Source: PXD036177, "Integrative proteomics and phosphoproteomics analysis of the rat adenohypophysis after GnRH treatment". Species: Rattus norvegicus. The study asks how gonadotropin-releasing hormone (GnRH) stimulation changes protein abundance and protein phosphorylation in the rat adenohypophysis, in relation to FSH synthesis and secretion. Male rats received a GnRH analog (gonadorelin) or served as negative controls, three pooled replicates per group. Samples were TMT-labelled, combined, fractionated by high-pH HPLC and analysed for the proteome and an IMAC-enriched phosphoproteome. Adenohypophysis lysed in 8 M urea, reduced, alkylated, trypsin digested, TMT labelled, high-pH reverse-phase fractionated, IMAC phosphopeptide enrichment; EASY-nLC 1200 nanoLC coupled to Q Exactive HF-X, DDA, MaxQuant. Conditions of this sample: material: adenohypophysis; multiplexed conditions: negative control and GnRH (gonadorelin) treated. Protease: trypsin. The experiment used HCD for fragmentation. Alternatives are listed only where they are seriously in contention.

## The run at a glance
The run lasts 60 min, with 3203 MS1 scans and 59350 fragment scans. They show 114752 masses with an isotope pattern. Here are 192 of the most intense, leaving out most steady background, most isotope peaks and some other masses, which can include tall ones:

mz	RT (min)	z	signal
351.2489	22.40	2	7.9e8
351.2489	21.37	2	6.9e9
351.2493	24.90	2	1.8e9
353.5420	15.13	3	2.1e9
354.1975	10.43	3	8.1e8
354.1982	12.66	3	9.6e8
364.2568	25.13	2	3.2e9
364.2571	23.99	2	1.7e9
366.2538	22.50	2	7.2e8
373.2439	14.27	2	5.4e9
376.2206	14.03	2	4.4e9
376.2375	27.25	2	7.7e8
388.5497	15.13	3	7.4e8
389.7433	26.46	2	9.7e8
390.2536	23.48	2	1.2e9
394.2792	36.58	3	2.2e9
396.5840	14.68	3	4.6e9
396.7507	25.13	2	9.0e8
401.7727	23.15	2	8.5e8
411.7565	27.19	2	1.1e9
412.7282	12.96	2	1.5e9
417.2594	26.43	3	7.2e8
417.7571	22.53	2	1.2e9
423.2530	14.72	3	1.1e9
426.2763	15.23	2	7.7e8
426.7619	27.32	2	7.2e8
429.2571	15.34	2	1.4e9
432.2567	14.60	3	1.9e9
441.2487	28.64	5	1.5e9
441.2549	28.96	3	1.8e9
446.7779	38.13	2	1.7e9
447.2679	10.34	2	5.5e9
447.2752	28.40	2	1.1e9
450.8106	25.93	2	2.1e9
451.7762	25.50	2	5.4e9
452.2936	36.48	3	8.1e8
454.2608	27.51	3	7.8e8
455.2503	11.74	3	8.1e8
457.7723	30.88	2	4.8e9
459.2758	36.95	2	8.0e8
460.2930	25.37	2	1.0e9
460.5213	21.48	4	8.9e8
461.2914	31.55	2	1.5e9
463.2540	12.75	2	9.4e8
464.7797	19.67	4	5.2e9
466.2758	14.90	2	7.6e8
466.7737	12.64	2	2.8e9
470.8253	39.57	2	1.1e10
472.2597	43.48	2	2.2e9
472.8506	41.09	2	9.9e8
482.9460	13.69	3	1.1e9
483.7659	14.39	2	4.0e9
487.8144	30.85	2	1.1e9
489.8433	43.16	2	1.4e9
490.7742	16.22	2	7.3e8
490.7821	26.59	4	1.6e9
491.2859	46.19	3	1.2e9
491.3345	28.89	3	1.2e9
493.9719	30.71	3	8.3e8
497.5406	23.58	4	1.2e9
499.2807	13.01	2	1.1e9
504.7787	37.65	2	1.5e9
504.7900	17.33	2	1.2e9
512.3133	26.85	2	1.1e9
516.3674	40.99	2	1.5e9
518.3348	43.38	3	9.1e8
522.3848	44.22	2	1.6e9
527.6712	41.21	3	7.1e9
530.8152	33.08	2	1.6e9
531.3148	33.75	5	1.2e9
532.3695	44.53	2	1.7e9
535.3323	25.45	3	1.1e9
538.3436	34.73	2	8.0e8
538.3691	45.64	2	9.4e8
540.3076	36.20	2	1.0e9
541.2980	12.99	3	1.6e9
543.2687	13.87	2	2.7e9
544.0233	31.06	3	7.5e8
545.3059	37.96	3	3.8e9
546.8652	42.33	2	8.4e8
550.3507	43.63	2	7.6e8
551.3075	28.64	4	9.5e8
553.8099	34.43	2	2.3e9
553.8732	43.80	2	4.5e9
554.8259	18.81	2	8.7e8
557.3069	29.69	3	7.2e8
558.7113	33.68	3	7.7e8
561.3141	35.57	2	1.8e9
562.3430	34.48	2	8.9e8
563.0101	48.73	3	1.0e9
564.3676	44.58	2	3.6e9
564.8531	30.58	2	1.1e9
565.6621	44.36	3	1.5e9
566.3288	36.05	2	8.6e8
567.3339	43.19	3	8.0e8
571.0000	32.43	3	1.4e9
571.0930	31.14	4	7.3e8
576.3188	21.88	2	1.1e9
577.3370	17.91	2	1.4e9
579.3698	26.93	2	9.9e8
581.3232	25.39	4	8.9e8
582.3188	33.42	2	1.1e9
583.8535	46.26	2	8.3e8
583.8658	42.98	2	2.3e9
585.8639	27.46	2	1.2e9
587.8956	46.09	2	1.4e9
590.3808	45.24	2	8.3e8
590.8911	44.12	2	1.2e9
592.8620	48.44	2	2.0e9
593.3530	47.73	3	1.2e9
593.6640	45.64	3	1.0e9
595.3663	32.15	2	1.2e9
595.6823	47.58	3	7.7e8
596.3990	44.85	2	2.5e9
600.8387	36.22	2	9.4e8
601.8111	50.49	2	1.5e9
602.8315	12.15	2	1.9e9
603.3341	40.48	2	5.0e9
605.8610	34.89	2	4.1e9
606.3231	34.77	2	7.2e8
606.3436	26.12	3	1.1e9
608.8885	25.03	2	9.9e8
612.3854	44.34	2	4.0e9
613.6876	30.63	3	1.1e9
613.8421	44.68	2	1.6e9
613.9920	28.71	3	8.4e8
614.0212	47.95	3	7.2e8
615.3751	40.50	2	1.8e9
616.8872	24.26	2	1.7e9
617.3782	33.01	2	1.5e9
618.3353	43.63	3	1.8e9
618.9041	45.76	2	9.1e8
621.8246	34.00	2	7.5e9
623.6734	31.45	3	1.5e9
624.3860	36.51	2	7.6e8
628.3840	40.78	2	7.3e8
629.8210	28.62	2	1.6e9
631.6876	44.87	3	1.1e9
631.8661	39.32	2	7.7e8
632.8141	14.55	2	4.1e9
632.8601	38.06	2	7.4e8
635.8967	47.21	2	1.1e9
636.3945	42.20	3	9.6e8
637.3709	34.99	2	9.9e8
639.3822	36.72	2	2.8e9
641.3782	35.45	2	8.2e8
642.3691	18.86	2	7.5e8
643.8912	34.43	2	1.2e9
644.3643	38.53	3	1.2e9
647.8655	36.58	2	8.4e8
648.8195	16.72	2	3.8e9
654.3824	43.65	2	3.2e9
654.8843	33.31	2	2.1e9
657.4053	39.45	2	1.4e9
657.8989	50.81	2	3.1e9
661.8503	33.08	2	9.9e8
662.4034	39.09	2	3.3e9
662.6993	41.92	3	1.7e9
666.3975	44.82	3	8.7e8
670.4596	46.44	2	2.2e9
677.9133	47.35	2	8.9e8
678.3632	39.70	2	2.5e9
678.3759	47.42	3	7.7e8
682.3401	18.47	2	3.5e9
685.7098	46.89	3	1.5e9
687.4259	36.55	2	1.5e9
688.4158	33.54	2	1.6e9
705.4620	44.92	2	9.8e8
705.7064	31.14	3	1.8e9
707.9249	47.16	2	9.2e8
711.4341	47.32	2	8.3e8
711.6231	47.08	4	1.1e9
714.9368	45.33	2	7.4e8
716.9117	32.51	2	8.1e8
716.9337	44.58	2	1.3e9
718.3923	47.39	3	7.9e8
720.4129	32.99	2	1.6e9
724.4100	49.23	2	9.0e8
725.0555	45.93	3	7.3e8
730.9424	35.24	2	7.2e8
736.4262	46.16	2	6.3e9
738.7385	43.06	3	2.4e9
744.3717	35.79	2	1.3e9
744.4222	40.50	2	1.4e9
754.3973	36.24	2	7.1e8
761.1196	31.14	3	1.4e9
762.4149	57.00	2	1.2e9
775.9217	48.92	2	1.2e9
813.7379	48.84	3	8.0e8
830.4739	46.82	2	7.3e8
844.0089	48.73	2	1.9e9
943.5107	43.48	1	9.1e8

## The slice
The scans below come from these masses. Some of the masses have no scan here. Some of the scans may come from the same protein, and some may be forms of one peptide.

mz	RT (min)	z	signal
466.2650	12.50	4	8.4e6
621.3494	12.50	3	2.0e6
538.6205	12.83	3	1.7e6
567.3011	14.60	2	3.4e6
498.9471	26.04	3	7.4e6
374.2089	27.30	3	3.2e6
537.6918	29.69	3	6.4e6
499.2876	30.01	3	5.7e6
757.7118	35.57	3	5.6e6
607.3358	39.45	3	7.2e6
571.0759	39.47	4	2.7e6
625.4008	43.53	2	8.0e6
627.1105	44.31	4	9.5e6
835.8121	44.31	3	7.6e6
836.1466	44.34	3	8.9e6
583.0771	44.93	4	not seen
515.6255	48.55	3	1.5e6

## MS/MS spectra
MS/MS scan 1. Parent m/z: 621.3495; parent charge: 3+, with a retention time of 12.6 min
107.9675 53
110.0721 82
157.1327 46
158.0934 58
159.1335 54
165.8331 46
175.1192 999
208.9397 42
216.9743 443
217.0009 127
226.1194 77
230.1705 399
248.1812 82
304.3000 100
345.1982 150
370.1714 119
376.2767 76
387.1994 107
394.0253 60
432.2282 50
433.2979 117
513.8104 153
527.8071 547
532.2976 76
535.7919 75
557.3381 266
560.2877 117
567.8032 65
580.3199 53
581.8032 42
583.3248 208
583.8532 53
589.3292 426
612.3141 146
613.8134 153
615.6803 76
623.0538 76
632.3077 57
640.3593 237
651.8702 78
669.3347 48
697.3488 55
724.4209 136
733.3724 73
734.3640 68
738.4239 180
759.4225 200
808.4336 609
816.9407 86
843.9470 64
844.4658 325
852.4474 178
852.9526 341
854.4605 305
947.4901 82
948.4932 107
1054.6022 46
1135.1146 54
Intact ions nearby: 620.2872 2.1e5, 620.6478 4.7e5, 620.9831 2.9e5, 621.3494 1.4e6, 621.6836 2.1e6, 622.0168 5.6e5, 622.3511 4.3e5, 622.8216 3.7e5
Best candidate: [TMT6plex]-DSQHK[TMT6plex]PQPVPDR 0.99
From: RNA helicase (Rig1, A0A8I6GKW7)
Matched peaks:
immonium H: 110.0721
y1-NH3: 158.0934
y1: 175.1192
int. PQ: 226.1194
cleaved tag: 230.1705
b1: 345.1982
y3-NH3: 370.1714
y3: 387.1994
b2: 432.2282
b5++: 527.8071
a3: 532.2976
b3: 560.2877
y5: 583.3248
precursor-NH3+++: 615.6803
b7++: 640.3593
y9++: 651.8702
b4: 697.3488
b9++: 738.4239
y11++: 759.4225
y7: 808.4336
b11++: 844.4658
b5: 1054.6022

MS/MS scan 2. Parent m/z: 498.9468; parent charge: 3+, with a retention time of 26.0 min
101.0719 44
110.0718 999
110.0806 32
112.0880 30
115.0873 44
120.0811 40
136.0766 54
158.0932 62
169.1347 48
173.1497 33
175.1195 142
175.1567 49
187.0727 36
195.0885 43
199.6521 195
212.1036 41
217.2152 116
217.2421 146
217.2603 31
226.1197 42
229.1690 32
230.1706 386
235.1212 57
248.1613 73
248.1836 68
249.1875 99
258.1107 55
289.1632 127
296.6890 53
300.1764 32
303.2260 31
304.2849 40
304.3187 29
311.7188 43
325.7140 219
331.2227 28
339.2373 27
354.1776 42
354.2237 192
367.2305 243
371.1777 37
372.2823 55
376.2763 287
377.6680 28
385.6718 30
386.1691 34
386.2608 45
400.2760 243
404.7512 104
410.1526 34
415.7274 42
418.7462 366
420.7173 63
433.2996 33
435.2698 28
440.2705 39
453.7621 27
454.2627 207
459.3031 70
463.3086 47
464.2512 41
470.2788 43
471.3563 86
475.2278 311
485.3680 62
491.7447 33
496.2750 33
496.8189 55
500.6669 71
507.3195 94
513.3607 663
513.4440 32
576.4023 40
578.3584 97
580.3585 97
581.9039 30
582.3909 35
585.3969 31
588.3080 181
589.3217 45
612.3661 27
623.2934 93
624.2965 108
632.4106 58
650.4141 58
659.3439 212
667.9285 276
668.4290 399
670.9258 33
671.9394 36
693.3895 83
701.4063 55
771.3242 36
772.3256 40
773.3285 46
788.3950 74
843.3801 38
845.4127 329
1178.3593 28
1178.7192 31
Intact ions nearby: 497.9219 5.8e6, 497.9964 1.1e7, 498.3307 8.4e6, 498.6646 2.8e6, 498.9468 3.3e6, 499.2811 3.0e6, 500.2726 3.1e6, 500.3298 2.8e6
Best candidate: [TMT6plex]-GLLHGEALGEGGR 0.99
From: Caskin-2 (Caskin2, A6HKQ8)
Matched peaks:
immonium H: 110.0718
immonium R-NH3: 112.0880
y1-NH3: 158.0932
y1: 175.1195
int. GE: 187.0727
int. HG: 195.0885
cleaved tag: 230.1706
int. GEA: 258.1107
y3: 289.1632
b4++: 325.7140
b5++: 354.2237
a2: 372.2823
b2: 400.2760
b6++: 418.7462
b7++: 454.2627
y5: 475.2278
a3: 485.3680
y10++: 491.7447
b3: 513.3607
y6: 588.3080
b4-H2O: 632.4106
b4: 650.4141
y7: 659.3439
y8: 788.3950
y9: 845.4127

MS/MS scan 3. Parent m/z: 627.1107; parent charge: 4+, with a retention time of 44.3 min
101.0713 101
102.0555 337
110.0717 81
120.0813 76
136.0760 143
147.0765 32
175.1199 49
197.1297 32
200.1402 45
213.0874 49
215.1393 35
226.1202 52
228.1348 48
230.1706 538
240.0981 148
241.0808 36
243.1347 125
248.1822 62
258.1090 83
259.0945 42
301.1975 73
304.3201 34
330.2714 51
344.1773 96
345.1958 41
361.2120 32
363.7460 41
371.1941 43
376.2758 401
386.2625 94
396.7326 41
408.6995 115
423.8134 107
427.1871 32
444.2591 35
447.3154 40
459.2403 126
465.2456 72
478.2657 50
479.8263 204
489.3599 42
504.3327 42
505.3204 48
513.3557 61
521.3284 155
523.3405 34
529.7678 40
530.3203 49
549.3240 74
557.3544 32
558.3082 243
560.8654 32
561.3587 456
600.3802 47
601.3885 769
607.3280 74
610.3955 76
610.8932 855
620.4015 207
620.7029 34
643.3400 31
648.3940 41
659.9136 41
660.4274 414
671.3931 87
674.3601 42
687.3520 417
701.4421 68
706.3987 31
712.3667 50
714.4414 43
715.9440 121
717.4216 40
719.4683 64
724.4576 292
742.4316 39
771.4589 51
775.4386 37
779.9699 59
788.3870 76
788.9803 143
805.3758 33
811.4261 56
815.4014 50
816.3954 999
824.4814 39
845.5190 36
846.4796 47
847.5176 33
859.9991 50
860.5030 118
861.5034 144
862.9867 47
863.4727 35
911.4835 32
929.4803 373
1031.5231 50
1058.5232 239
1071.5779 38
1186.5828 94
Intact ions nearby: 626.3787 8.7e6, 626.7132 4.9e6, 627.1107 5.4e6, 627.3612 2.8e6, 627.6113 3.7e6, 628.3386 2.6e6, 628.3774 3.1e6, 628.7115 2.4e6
Best candidate: [TMT6plex]-DNVEELEQVVYK[TMT6plex]PQK[TMT6plex] 0.99
From: RNA helicase (Rig1, A0A8I6GKW7)
Matched peaks:
immonium Q: 101.0713
immonium E: 102.0555
immonium Y: 136.0760
int. QV-CO: 200.1402
int. EL-CO: 215.1393
int. PQ: 226.1202
int. QV: 228.1348
cleaved tag: 230.1706
int. EQ-H2O: 240.0981
int. EE-H2O: 241.0808
int. EL: 243.1347
int. EQ: 258.1090
int. EE: 259.0945
y3++: 301.1975
b1: 345.1958
int. LEQ: 371.1941
y1: 376.2758
b2: 459.2403
y4++: 479.8263
y2: 504.3327
int. YK[TMT6plex]: 521.3284
b3: 558.3082
y5++: 561.3587
y3: 601.3885
y6++: 610.8932
int. VYK[TMT6plex]: 620.4015
y7++: 660.4274
b4: 687.3520
y8-NH3++: 715.9440
int. VVYK[TMT6plex]: 719.4683
y8++: 724.4576
y9-H2O++: 779.9699
y9++: 788.9803
b5: 816.3954
y10++: 845.5190
b6: 929.4803
b7: 1058.5232
b8: 1186.5828

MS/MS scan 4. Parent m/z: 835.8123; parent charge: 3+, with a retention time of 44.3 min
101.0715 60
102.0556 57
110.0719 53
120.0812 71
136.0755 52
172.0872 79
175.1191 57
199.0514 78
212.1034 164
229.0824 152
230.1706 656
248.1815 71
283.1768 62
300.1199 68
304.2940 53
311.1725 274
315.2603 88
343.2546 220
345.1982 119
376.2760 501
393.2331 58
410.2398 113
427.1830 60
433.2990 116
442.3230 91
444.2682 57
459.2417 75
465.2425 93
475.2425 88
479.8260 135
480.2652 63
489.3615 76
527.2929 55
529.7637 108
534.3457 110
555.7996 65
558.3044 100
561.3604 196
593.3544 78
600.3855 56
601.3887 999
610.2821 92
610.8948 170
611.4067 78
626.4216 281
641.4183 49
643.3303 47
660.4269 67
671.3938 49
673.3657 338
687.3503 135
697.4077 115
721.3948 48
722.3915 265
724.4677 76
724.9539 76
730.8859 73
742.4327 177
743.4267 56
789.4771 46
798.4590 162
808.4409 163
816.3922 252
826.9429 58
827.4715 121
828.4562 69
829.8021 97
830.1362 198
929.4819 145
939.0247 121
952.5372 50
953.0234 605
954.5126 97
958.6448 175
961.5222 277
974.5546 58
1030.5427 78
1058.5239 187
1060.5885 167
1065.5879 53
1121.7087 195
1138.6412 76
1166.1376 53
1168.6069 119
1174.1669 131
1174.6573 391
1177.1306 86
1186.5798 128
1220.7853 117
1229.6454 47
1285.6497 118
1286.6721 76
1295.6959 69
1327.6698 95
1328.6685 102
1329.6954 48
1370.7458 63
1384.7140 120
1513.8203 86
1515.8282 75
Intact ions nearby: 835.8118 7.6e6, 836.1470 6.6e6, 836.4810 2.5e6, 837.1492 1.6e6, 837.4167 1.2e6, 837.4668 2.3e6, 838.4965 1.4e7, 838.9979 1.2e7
The same neutral mass as scan 3, in a different charge state and at about the same time. Recurring here: that scan's b7, b8, y1, y3, y4++, y5++, y6++ and y7++.
Best candidate: [TMT6plex]-DNVEELEQVVYK[TMT6plex]PQK[TMT6plex] 0.99
From: RNA helicase (Rig1, A0A8I6GKW7)
Matched peaks:
immonium Q: 101.0715
immonium E: 102.0556
immonium Y: 136.0755
cleaved tag: 230.1706
b1: 345.1982
y1: 376.2760
b2: 459.2417
y4++: 479.8260
b3: 558.3044
y5++: 561.3604
y3: 601.3887
y6++: 610.8948
y7++: 660.4269
b4: 687.3503
b5: 816.3922
precursor-H2O+++: 829.8021
precursor-NH3+++: 830.1362
b6: 929.4819
b12++: 953.0234
y4: 958.6448
y12++: 974.5546
b7: 1058.5239
b14++: 1065.5879
y5: 1121.7087
b8: 1186.5798
y6: 1220.7853
b9: 1285.6497
b10: 1384.7140

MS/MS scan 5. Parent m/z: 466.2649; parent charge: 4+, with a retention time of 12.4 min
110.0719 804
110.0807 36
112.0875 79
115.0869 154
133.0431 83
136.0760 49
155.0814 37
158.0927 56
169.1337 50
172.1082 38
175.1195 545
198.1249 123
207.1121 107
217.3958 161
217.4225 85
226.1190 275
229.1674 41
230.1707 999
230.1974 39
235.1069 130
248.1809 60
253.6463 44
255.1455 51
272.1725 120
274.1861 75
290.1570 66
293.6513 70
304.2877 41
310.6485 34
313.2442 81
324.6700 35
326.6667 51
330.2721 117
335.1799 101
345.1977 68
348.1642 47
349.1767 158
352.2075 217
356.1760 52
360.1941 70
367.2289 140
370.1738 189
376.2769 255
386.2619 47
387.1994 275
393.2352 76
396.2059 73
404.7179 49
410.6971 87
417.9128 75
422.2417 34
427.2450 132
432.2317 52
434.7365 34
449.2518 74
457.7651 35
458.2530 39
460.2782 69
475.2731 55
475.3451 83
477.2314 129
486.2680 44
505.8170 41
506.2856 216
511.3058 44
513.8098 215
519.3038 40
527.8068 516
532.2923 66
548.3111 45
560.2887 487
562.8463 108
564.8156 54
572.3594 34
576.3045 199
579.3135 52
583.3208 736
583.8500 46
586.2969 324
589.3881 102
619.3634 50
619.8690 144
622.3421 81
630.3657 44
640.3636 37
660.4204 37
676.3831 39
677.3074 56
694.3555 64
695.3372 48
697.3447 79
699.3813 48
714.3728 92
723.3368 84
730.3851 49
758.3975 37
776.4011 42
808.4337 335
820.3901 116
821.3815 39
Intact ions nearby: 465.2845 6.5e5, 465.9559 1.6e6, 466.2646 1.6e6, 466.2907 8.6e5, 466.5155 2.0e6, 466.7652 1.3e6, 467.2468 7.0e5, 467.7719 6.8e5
Same neutral mass as scan 1, at another charge and at about the same time. Shared peaks include that scan's b3, b4, b5++, b7++, y1, y3, y5 and y7.
Best candidate: [TMT6plex]-DSQHK[TMT6plex]PQPVPDR 0.99
From: RNA helicase (Rig1, A0A8I6GKW7)
Matched peaks:
immonium H: 110.0719
immonium R-NH3: 112.0875
y1-NH3: 158.0927
y1: 175.1195
int. PQ-CO: 198.1249
int. PQ: 226.1190
cleaved tag: 230.1707
b1: 345.1977
b4++: 349.1767
b5+++: 352.2075
y3-NH3: 370.1738
y3: 387.1994
y7-NH3++: 396.2059
y7++: 404.7179
int. PQPV: 422.2417
b7+++: 427.2450
b2: 432.2317
y4: 486.2680
b5++: 527.8068
a3: 532.2923
b3: 560.2887
y5: 583.3208
b7++: 640.3636
y6-NH3: 694.3555
b4: 697.3447
y7: 808.4337

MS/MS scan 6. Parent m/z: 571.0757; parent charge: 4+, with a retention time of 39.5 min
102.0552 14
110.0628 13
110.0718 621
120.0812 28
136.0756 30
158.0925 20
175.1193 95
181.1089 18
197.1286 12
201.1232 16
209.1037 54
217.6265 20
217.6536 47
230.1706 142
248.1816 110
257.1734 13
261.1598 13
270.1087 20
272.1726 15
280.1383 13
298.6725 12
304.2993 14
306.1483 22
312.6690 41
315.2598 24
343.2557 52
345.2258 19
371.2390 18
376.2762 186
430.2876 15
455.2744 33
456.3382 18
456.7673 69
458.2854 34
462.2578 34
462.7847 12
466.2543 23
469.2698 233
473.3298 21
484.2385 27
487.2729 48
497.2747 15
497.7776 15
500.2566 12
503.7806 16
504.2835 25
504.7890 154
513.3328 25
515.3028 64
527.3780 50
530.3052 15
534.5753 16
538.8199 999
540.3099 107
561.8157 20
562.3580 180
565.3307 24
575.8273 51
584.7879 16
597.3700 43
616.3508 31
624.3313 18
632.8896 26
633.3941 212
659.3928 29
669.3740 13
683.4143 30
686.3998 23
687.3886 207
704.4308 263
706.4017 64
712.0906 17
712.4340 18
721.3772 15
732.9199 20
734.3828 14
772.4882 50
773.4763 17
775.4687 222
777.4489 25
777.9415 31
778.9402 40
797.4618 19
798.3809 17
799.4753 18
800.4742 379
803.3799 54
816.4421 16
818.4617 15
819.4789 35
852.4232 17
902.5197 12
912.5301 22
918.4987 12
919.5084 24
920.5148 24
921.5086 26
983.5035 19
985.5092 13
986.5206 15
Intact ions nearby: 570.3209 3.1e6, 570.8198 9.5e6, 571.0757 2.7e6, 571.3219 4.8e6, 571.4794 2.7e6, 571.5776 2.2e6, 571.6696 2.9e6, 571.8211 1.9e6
Best candidate: [TMT6plex]-MTPEDLTAIGVTK[TMT6plex]PGHR 0.99
From: Caskin-2 (Caskin2, A6HKQ8)
Matched peaks:
immonium E: 102.0552
immonium H: 110.0718
y1-NH3: 158.0925
y1: 175.1193
cleaved tag: 230.1706
b2: 462.2578
y6++: 462.7847
y4: 466.2543
y9++: 597.3700
y10++: 632.8896
y11++: 683.4143
y13++: 797.4618
b5: 803.3799
Further peaks fit a co-eluting peptide: [TMT6plex]-LGDTALHAAAWK[TMT6plex], charge 3, m/z 571.34; its peaks: y1 376.2762, b3 515.3028, y2 562.3580, b4 616.3508, y3 633.3941, b5 687.3886, y4 704.4308, y5 775.4687, b6 800.4742, y6 912.5301

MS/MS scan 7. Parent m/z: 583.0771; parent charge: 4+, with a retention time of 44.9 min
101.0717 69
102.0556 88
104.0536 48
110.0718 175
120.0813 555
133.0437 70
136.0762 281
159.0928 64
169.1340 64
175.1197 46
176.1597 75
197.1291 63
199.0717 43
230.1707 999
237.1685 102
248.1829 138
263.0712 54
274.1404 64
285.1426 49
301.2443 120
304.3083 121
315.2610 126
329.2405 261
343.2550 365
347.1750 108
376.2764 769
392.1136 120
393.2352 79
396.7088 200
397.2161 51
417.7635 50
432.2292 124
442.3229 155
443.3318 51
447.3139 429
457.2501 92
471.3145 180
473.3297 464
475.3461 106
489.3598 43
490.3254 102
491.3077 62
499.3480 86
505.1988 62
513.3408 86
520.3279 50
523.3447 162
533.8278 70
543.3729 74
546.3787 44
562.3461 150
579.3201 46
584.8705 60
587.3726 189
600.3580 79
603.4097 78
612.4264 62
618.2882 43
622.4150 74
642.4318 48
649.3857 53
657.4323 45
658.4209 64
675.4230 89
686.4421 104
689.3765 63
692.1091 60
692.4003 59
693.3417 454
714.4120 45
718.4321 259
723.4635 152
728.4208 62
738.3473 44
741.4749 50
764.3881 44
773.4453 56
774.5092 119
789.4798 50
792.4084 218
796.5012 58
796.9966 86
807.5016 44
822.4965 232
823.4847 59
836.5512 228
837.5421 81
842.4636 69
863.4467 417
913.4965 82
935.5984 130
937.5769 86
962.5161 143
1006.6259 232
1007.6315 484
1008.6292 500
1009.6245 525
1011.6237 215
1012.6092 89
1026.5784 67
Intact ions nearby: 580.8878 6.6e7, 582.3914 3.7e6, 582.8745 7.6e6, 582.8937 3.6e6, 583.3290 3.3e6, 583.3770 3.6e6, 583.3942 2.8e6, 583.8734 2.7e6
Best candidate: [TMT6plex]-LQEQNAIDM[Oxidation]EIIVNPK[TMT6plex] 0.99
From: UTP--glucose-1-phosphate uridylyltransferase (Ugp2, A0A9K3Y8H8)
Matched peaks:
immonium Q: 101.0717
immonium E: 102.0556
immonium M: 104.0536
cleaved tag: 230.1707
y2++: 237.1685
a1: 315.2610
b1: 343.2550
y1: 376.2764
b2: 471.3145
y2: 473.3297
y3: 587.3726
b3: 600.3580
y4: 686.4421
b4: 728.4208
b5: 842.4636
b6: 913.4965
b7: 1026.5784

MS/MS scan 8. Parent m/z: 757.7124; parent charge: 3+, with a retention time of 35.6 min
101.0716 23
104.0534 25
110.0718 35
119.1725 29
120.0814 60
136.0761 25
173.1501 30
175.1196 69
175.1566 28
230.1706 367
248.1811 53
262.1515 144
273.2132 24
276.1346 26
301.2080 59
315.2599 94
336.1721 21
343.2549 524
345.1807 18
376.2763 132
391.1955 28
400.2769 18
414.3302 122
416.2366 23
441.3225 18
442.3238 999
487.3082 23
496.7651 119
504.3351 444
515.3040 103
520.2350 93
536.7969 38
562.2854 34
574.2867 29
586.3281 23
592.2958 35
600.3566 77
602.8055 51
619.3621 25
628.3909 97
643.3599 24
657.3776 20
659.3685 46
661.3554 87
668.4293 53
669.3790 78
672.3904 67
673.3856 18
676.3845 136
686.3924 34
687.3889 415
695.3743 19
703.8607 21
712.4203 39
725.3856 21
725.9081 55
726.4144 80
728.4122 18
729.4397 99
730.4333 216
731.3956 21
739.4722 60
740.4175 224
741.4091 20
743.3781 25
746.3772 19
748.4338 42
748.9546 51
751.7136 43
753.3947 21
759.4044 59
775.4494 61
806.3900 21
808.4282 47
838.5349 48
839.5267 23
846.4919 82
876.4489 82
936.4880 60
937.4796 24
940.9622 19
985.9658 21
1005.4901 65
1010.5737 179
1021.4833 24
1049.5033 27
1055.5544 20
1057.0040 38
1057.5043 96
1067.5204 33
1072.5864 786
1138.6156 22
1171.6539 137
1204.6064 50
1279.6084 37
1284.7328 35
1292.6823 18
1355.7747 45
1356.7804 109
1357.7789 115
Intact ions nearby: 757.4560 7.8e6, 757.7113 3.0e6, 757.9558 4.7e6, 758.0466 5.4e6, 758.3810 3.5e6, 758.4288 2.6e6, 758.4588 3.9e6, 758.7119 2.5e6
Best candidate: [TMT6plex]-AC[Carbamidomethyl]TVFQMPDK[TMT6plex]DEESR 0.90
From: RNA helicase (Rig1, A0A8I6GKW7)
Matched peaks:
immonium Q: 101.0716
immonium M: 104.0534
immonium F: 120.0814
y1: 175.1196
cleaved tag: 230.1706
y2: 262.1515
a1: 273.2132
b1: 301.2080
y3: 391.1955
y6++: 496.7651
y4: 520.2350
b3: 562.2854
y8++: 602.8055
b4: 661.3554
precursor-H2O+++: 751.7136
b5: 808.4282
b11++: 876.4489
b6: 936.4880
b12++: 940.9622
y14++: 985.9658
b13++: 1005.4901
b7-H2O: 1049.5033
b7: 1067.5204
y8: 1204.6064
b9: 1279.6084
Further peaks fit a co-eluting peptide: [TMT6plex]-LVPEAVGDQK[TMT6plex], charge 2, m/z 757.46; its peaks: y1 376.2763, b2 442.3238, y2 504.3351, y3 619.3621, y4 676.3845, y5 775.4494, y6 846.4919, b8 1010.5737, y8 1072.5864, y9 1171.6539

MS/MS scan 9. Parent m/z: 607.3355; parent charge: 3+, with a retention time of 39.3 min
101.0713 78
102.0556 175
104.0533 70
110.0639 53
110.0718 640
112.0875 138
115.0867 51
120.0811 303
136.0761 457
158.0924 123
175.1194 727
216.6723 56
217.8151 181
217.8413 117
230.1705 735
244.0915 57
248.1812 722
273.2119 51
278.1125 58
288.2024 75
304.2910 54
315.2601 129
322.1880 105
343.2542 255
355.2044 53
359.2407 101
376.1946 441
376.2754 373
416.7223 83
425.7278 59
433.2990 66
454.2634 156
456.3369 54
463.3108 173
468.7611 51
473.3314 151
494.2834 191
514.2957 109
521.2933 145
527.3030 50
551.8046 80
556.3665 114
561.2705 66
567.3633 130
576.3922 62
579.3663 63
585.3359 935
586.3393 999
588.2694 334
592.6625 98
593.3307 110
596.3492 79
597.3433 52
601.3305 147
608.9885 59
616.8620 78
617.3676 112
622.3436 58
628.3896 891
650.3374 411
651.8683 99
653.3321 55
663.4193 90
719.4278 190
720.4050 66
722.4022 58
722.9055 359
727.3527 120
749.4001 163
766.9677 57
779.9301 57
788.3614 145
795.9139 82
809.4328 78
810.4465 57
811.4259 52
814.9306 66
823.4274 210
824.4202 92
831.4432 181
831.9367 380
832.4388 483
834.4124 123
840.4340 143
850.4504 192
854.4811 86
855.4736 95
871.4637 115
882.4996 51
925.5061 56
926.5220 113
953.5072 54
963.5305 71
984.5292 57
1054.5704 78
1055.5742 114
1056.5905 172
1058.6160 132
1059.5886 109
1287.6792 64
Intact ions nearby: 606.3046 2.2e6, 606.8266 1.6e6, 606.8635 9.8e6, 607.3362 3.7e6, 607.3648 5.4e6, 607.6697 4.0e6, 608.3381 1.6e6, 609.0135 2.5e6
Best candidate: [TMT6plex]-GSFEVTLLRPDNSR 0.99
From: Selenoprotein H (Selenoh, A0A0G2K8K5)
Matched peaks:
immonium E: 102.0556
immonium R-NH3: 112.0875
immonium F: 120.0811
y1-NH3: 158.0924
y1: 175.1194
cleaved tag: 230.1705
y3: 376.1946
b3: 521.2933
y9-H2O++: 527.3030
y5: 588.2694
precursor-H2O+++: 601.3305
b9++: 616.8620
b9++ isotope: 617.3676
a4: 622.3436
b4: 650.3374
b11++: 722.9055
y6-NH3: 727.3527
b5: 749.4001
b12++: 779.9301
b13-NH3++: 814.9306
b13++: 823.4274
b6-H2O: 832.4388
y7-NH3: 840.4340
b6: 850.4504
y8-NH3: 953.5072
b7: 963.5305
y9-NH3: 1054.5704
b8-H2O: 1058.6160

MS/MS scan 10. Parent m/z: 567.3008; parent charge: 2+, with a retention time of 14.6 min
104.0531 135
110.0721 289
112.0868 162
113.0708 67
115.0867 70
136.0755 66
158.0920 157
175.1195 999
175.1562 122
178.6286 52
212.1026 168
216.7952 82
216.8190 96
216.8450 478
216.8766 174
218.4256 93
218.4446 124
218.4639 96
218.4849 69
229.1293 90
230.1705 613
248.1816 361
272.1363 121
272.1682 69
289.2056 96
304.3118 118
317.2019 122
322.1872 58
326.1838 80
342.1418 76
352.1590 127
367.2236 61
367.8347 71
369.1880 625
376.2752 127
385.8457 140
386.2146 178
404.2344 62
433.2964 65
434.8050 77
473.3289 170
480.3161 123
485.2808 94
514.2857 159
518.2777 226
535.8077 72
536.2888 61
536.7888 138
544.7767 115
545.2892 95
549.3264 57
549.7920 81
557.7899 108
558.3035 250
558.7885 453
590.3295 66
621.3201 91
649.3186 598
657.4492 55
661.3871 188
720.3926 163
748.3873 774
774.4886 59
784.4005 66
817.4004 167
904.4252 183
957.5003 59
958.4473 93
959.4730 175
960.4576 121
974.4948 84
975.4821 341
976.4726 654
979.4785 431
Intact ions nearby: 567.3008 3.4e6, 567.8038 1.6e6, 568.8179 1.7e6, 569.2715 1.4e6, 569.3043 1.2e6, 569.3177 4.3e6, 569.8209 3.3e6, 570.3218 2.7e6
Best candidate: [TMT6plex]-SSNMVPNR 0.99
From: Centromere protein C (Cenpc, E9PSW8)
Matched peaks:
immonium M: 104.0531
immonium R-NH3: 112.0868
y1-NH3: 158.0920
y1: 175.1195
cleaved tag: 230.1705
y2-NH3: 272.1363
a1: 289.2056
b1: 317.2019
y3-NH3: 369.1880
y3: 386.2146
b2: 404.2344
y4: 485.2808
b3: 518.2777
precursor-NH3++: 558.7885
a4: 621.3201
b4: 649.3186
a5: 720.3926
b5: 748.3873
y7: 817.4004

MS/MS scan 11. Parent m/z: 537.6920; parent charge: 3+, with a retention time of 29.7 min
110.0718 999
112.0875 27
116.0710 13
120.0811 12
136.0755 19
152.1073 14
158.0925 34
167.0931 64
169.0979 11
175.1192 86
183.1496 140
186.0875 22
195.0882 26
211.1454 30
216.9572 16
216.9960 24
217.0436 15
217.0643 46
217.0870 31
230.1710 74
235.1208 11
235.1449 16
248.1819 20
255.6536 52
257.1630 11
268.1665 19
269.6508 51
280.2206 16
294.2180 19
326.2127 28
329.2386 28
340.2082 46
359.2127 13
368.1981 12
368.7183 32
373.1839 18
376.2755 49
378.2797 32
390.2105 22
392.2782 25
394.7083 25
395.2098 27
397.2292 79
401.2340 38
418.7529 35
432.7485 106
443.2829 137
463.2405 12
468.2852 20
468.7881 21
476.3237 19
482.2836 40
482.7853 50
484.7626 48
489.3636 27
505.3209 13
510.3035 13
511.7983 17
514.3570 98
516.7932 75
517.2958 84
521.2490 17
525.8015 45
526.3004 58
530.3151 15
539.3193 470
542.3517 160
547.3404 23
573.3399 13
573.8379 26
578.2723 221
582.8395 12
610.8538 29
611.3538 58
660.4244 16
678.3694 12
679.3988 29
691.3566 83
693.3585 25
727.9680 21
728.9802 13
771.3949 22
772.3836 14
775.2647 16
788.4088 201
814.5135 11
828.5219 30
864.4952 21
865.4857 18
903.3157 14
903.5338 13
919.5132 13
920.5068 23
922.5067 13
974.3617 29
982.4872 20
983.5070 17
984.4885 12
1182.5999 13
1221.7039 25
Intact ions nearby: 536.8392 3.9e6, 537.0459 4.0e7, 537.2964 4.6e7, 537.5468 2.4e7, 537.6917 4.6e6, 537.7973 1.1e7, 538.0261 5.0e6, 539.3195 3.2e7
Best candidate: [TMT6plex]-K[TMT6plex]PVPALGNK[TMT6plex] 0.90
From: Centromere protein C (Cenpc, E9PSW8)
Matched peaks:
cleaved tag: 230.1710
b1++: 294.2180
y1: 376.2755
b3++: 392.2782
b5++: 476.3237
y3-NH3: 530.3151
y3: 547.3404
y4: 660.4244
y6: 828.5219
Further peaks fit a co-eluting peptide: [TMT6plex]-VNVHGGAVSLGHPIGMSGAR, charge 4, m/z 537.05; its peaks: y1 175.1192, y4 390.2105, b2 443.2829, y5 521.2490, b3 542.3517, y6 578.2723, y7 691.3566, y8 788.4088, b7 864.4952, y10 982.4872, y12 1182.5999

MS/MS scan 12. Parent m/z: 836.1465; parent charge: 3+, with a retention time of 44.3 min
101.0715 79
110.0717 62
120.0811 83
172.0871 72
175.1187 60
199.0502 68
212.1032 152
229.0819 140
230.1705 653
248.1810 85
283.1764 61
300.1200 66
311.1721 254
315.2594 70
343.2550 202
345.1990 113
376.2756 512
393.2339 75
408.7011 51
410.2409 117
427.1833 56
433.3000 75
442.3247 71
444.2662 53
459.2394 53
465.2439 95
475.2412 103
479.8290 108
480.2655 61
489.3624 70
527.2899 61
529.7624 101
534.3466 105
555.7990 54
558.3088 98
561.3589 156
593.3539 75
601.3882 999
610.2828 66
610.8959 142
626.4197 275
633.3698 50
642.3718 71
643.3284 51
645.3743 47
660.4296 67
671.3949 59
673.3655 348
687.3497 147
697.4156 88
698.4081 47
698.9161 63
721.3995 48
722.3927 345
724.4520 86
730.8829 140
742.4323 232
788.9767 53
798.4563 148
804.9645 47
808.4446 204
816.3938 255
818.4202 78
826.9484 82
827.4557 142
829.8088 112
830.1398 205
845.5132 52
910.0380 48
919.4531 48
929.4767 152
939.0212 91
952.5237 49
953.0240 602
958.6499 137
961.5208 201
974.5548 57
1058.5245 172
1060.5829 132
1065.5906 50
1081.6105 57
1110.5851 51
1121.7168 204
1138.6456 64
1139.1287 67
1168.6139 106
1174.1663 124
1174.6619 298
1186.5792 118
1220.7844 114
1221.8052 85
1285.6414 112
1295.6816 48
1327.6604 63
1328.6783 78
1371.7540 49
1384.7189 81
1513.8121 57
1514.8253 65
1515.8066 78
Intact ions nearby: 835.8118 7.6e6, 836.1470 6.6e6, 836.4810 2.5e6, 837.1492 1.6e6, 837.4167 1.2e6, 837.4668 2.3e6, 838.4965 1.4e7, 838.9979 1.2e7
Best candidate: [TMT6plex]-DNVEELEQVVYK[TMT6plex]PQK[TMT6plex] picked at isotope +1 0.99
From: RNA helicase (Rig1, A0A8I6GKW7)
Matched peaks:
immonium Q: 101.0715
cleaved tag: 230.1705
b1: 345.1990
y1: 376.2756
b2: 459.2394
y4++: 479.8290
b3: 558.3088
y5++: 561.3589
y3: 601.3882
y6++: 610.8959
y7++: 660.4296
b4: 687.3497
y8++: 724.4520
y9++: 788.9767
b5: 816.3938
precursor-H2O+++: 829.8088
precursor-NH3+++: 830.1398
y10++: 845.5132
y11++: 910.0380
b6: 929.4767
b12++: 953.0240
y4: 958.6499
y12++: 974.5548
b7: 1058.5245
b14++: 1065.5906
y5: 1121.7168
b8: 1186.5792
y6: 1220.7844
b9: 1285.6414
b10: 1384.7189

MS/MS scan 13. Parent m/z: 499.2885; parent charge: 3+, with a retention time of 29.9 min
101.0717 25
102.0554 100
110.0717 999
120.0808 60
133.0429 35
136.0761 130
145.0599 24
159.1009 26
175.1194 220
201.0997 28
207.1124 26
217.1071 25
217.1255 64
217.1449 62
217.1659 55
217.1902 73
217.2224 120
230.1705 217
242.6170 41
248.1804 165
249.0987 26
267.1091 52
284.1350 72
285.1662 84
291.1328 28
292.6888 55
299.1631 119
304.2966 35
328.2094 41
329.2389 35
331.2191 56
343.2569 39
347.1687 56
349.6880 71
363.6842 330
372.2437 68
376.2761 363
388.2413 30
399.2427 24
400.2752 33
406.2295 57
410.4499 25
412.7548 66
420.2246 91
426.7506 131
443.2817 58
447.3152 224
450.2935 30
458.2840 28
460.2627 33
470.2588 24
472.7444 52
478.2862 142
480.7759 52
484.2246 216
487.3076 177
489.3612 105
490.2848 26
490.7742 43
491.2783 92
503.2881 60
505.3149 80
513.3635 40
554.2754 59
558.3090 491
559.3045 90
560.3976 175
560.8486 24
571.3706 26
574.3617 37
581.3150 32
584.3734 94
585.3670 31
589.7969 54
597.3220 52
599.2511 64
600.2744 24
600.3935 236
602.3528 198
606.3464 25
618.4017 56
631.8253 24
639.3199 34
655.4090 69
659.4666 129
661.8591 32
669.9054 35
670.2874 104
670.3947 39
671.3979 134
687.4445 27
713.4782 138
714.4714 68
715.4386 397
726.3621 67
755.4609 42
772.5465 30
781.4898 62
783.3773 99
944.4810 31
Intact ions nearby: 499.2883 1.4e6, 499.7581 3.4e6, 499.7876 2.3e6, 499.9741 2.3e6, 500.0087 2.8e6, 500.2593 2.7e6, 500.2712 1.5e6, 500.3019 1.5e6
Best candidate: [TMT6plex]-GTVIIIAN[Deamidated]HGDR 0.98
From: UTP--glucose-1-phosphate uridylyltransferase (Ugp2, A0A9K3Y8H8)
Matched peaks:
immonium H: 110.0717
y1: 175.1194
cleaved tag: 230.1705
y4++: 242.6170
y3: 347.1687
b2: 388.2413
y4: 484.2246
b3: 487.3076
y5: 599.2511
b4: 600.3935
y6: 670.2874
b5: 713.4782
y7: 783.3773

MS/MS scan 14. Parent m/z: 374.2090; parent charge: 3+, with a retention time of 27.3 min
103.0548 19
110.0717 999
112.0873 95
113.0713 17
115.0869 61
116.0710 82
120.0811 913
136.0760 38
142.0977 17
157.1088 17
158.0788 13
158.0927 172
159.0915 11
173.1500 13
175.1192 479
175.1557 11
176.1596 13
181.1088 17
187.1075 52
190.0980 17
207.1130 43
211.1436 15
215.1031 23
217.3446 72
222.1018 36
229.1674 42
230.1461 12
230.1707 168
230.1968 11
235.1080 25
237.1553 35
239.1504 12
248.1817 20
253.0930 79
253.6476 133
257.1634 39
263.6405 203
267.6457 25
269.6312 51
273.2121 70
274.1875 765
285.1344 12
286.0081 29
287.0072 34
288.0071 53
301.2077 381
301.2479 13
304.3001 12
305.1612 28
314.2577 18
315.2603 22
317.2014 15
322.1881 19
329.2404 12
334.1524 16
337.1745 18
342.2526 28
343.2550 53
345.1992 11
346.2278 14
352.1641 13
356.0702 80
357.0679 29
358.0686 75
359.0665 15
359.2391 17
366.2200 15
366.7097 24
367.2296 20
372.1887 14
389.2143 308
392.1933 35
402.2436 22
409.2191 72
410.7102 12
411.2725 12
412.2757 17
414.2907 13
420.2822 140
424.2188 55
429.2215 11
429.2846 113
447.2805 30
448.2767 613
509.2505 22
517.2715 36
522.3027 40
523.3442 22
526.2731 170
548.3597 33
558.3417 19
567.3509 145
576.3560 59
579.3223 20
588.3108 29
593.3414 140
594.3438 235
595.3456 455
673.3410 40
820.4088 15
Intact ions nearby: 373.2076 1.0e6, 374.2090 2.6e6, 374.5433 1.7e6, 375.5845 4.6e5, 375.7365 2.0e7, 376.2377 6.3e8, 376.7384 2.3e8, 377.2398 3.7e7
Best candidate: [TMT6plex]-AFFHDVR 0.99
From: RNA helicase (Rig1, A0A8I6GKW7)
Matched peaks:
immonium H: 110.0717
immonium R-NH3: 112.0873
immonium F: 120.0811
y1-H2O: 157.1088
y1-NH3: 158.0927
y1: 175.1192
int. DV-CO: 187.1075
int. DV: 215.1031
cleaved tag: 230.1707
int. HD: 253.0930
y2-NH3: 257.1634
y4++: 263.6405
a1: 273.2121
y2: 274.1875
int. FH: 285.1344
b1: 301.2077
y5++: 337.1745
int. HDV: 352.1641
b4++: 366.7097
y3-NH3: 372.1887
y3: 389.2143
y6++: 410.7102
a2: 420.2822
b5++: 424.2188
b2: 448.2767
y4-NH3: 509.2505
y4: 526.2731
a3: 567.3509
b3: 595.3456
y5: 673.3410
y6: 820.4088

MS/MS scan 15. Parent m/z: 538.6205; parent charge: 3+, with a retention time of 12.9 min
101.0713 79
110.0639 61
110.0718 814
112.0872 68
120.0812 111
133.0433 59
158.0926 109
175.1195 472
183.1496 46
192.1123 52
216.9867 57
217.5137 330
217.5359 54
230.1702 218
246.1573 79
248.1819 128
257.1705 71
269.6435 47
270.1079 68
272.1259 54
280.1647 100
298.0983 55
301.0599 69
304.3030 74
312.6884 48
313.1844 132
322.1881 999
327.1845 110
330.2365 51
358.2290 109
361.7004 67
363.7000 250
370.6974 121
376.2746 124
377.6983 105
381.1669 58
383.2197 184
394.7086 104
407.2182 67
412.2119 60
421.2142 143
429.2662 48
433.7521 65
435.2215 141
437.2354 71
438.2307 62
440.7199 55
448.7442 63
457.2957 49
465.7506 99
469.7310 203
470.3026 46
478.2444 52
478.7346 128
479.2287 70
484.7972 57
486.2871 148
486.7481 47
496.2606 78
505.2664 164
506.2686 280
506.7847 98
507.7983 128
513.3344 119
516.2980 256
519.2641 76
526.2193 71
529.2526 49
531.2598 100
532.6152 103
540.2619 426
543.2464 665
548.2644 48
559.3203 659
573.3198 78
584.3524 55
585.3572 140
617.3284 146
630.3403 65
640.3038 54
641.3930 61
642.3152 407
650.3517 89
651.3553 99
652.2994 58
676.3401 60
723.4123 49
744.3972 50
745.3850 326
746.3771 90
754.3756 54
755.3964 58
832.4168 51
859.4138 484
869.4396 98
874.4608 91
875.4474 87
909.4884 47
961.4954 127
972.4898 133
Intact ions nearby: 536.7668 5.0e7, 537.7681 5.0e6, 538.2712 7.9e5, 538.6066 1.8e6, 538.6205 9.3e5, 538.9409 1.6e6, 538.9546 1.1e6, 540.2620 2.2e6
Best candidate: [TMT6plex]-QASHSESVPISSR 0.99
From: Centromere protein C (Cenpc, E9PSW8)
Matched peaks:
immonium Q: 101.0713
immonium H: 110.0718
immonium R-NH3: 112.0872
y1-NH3: 158.0926
y1: 175.1195
cleaved tag: 230.1702
y5++: 280.1647
b4++: 327.1845
a1: 330.2365
b1: 358.2290
b5++: 370.6974
b2: 429.2662
b6++: 435.2215
b7-H2O++: 469.7310
b7++: 478.7346
b3: 516.2980
b8-H2O++: 519.2641
precursor-H2O+++: 532.6152
y5: 559.3203
b6: 869.4396
y8: 874.4608
y9: 961.4954
Further peaks fit a co-eluting peptide: [TMT6plex]-QQSGDNLVC[Carbamidomethyl]HAR, charge 3, m/z 538.61; its peaks: y2 246.1573, b2 486.2871, y4 543.2464, b3 573.3198, b4 630.3403, y5 642.3152, y6 755.3964, b6 859.4138, b7 972.4898

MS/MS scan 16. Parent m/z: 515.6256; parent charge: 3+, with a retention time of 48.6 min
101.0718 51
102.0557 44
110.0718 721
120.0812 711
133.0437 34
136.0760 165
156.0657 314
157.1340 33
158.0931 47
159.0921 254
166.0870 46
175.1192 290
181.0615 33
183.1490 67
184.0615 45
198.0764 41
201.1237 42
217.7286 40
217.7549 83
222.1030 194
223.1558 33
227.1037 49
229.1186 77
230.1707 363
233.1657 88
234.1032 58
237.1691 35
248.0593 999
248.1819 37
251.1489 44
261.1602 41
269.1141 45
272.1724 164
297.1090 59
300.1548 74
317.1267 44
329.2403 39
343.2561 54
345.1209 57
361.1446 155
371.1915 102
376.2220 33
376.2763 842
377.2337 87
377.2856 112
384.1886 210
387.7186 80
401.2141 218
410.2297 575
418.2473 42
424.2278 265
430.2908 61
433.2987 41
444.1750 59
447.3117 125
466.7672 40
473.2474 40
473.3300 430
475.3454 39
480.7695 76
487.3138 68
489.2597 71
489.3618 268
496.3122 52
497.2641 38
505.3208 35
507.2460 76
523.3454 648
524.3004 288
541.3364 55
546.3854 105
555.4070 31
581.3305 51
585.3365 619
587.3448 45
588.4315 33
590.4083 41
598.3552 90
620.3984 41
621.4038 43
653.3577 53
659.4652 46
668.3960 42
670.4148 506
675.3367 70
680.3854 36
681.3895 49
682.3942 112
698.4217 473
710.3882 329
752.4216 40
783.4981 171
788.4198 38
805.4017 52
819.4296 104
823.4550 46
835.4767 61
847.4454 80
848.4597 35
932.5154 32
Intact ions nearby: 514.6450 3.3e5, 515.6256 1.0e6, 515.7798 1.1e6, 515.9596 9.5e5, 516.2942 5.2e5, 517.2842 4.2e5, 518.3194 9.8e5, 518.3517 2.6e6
Best candidate: [TMT6plex]-FFWHLALPER 0.99
From: Caspase-6 (Casp6, O35397)
Matched peaks:
immonium E: 102.0557
immonium H: 110.0718
immonium F: 120.0812
y1-NH3: 158.0931
immonium W: 159.0921
y1: 175.1192
cleaved tag: 230.1707
b1: 377.2337
y3-NH3: 384.1886
y3: 401.2141
y7++: 418.2473
b4++: 424.2278
b5++: 480.7695
a2: 496.3122
y5: 585.3365
y6-NH3: 681.3895
a3: 682.3942
y6: 698.4217
b3: 710.3882
y7: 835.4767
b4: 847.4454

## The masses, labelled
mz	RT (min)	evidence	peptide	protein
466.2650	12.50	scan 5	[TMT6plex]-DSQHK[TMT6plex]PQPVPDR	Rig1
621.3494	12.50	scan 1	[TMT6plex]-DSQHK[TMT6plex]PQPVPDR	Rig1
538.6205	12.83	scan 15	[TMT6plex]-QASHSESVPISSR	Cenpc
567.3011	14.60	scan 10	[TMT6plex]-SSNMVPNR	Cenpc
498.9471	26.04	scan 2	[TMT6plex]-GLLHGEALGEGGR	Caskin2
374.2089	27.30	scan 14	[TMT6plex]-AFFHDVR	Rig1
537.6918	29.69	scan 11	[TMT6plex]-K[TMT6plex]PVPALGNK[TMT6plex]	Cenpc
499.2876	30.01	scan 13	[TMT6plex]-GTVIIIAN[Deamidated]HGDR	Ugp2
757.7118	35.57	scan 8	[TMT6plex]-AC[Carbamidomethyl]TVFQMPDK[TMT6plex]DEESR	Rig1
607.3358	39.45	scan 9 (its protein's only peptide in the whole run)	[TMT6plex]-GSFEVTLLRPDNSR	Selenoh (rests on one peptide)
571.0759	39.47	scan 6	[TMT6plex]-MTPEDLTAIGVTK[TMT6plex]PGHR	Caskin2
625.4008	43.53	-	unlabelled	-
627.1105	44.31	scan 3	[TMT6plex]-DNVEELEQVVYK[TMT6plex]PQK[TMT6plex]	Rig1
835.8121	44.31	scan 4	[TMT6plex]-DNVEELEQVVYK[TMT6plex]PQK[TMT6plex]	Rig1
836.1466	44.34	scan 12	[TMT6plex]-DNVEELEQVVYK[TMT6plex]PQK[TMT6plex] picked at isotope +1	Rig1
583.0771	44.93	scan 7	[TMT6plex]-LQEQNAIDM[Oxidation]EIIVNPK[TMT6plex]	Ugp2
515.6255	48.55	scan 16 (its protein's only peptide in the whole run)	[TMT6plex]-FFWHLALPER	Casp6 (rests on one peptide)

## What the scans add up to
- Scans 1, 3, 4, 5, 8, 12 and 14: 4 peptides of RNA helicase (Rig1, A0A8I6GKW7). These scans cover residues 445-459, 520-534, 570-576 and 793-804 of its 926 residues.
- Scans 2 and 6: 2 peptides of Caskin-2 (Caskin2, A6HKQ8). These scans cover residues 522-538 and 624-636 of its 1200 residues.
- Scans 7 and 13: 2 peptides of UTP--glucose-1-phosphate uridylyltransferase (Ugp2, A0A9K3Y8H8). These scans cover residues 342-357 and 474-485 of its 508 residues.
- Scans 10, 11 and 15: 3 peptides of Centromere protein C (Cenpc, E9PSW8). These scans cover residues 70-82, 455-463 and 690-697 of its 916 residues.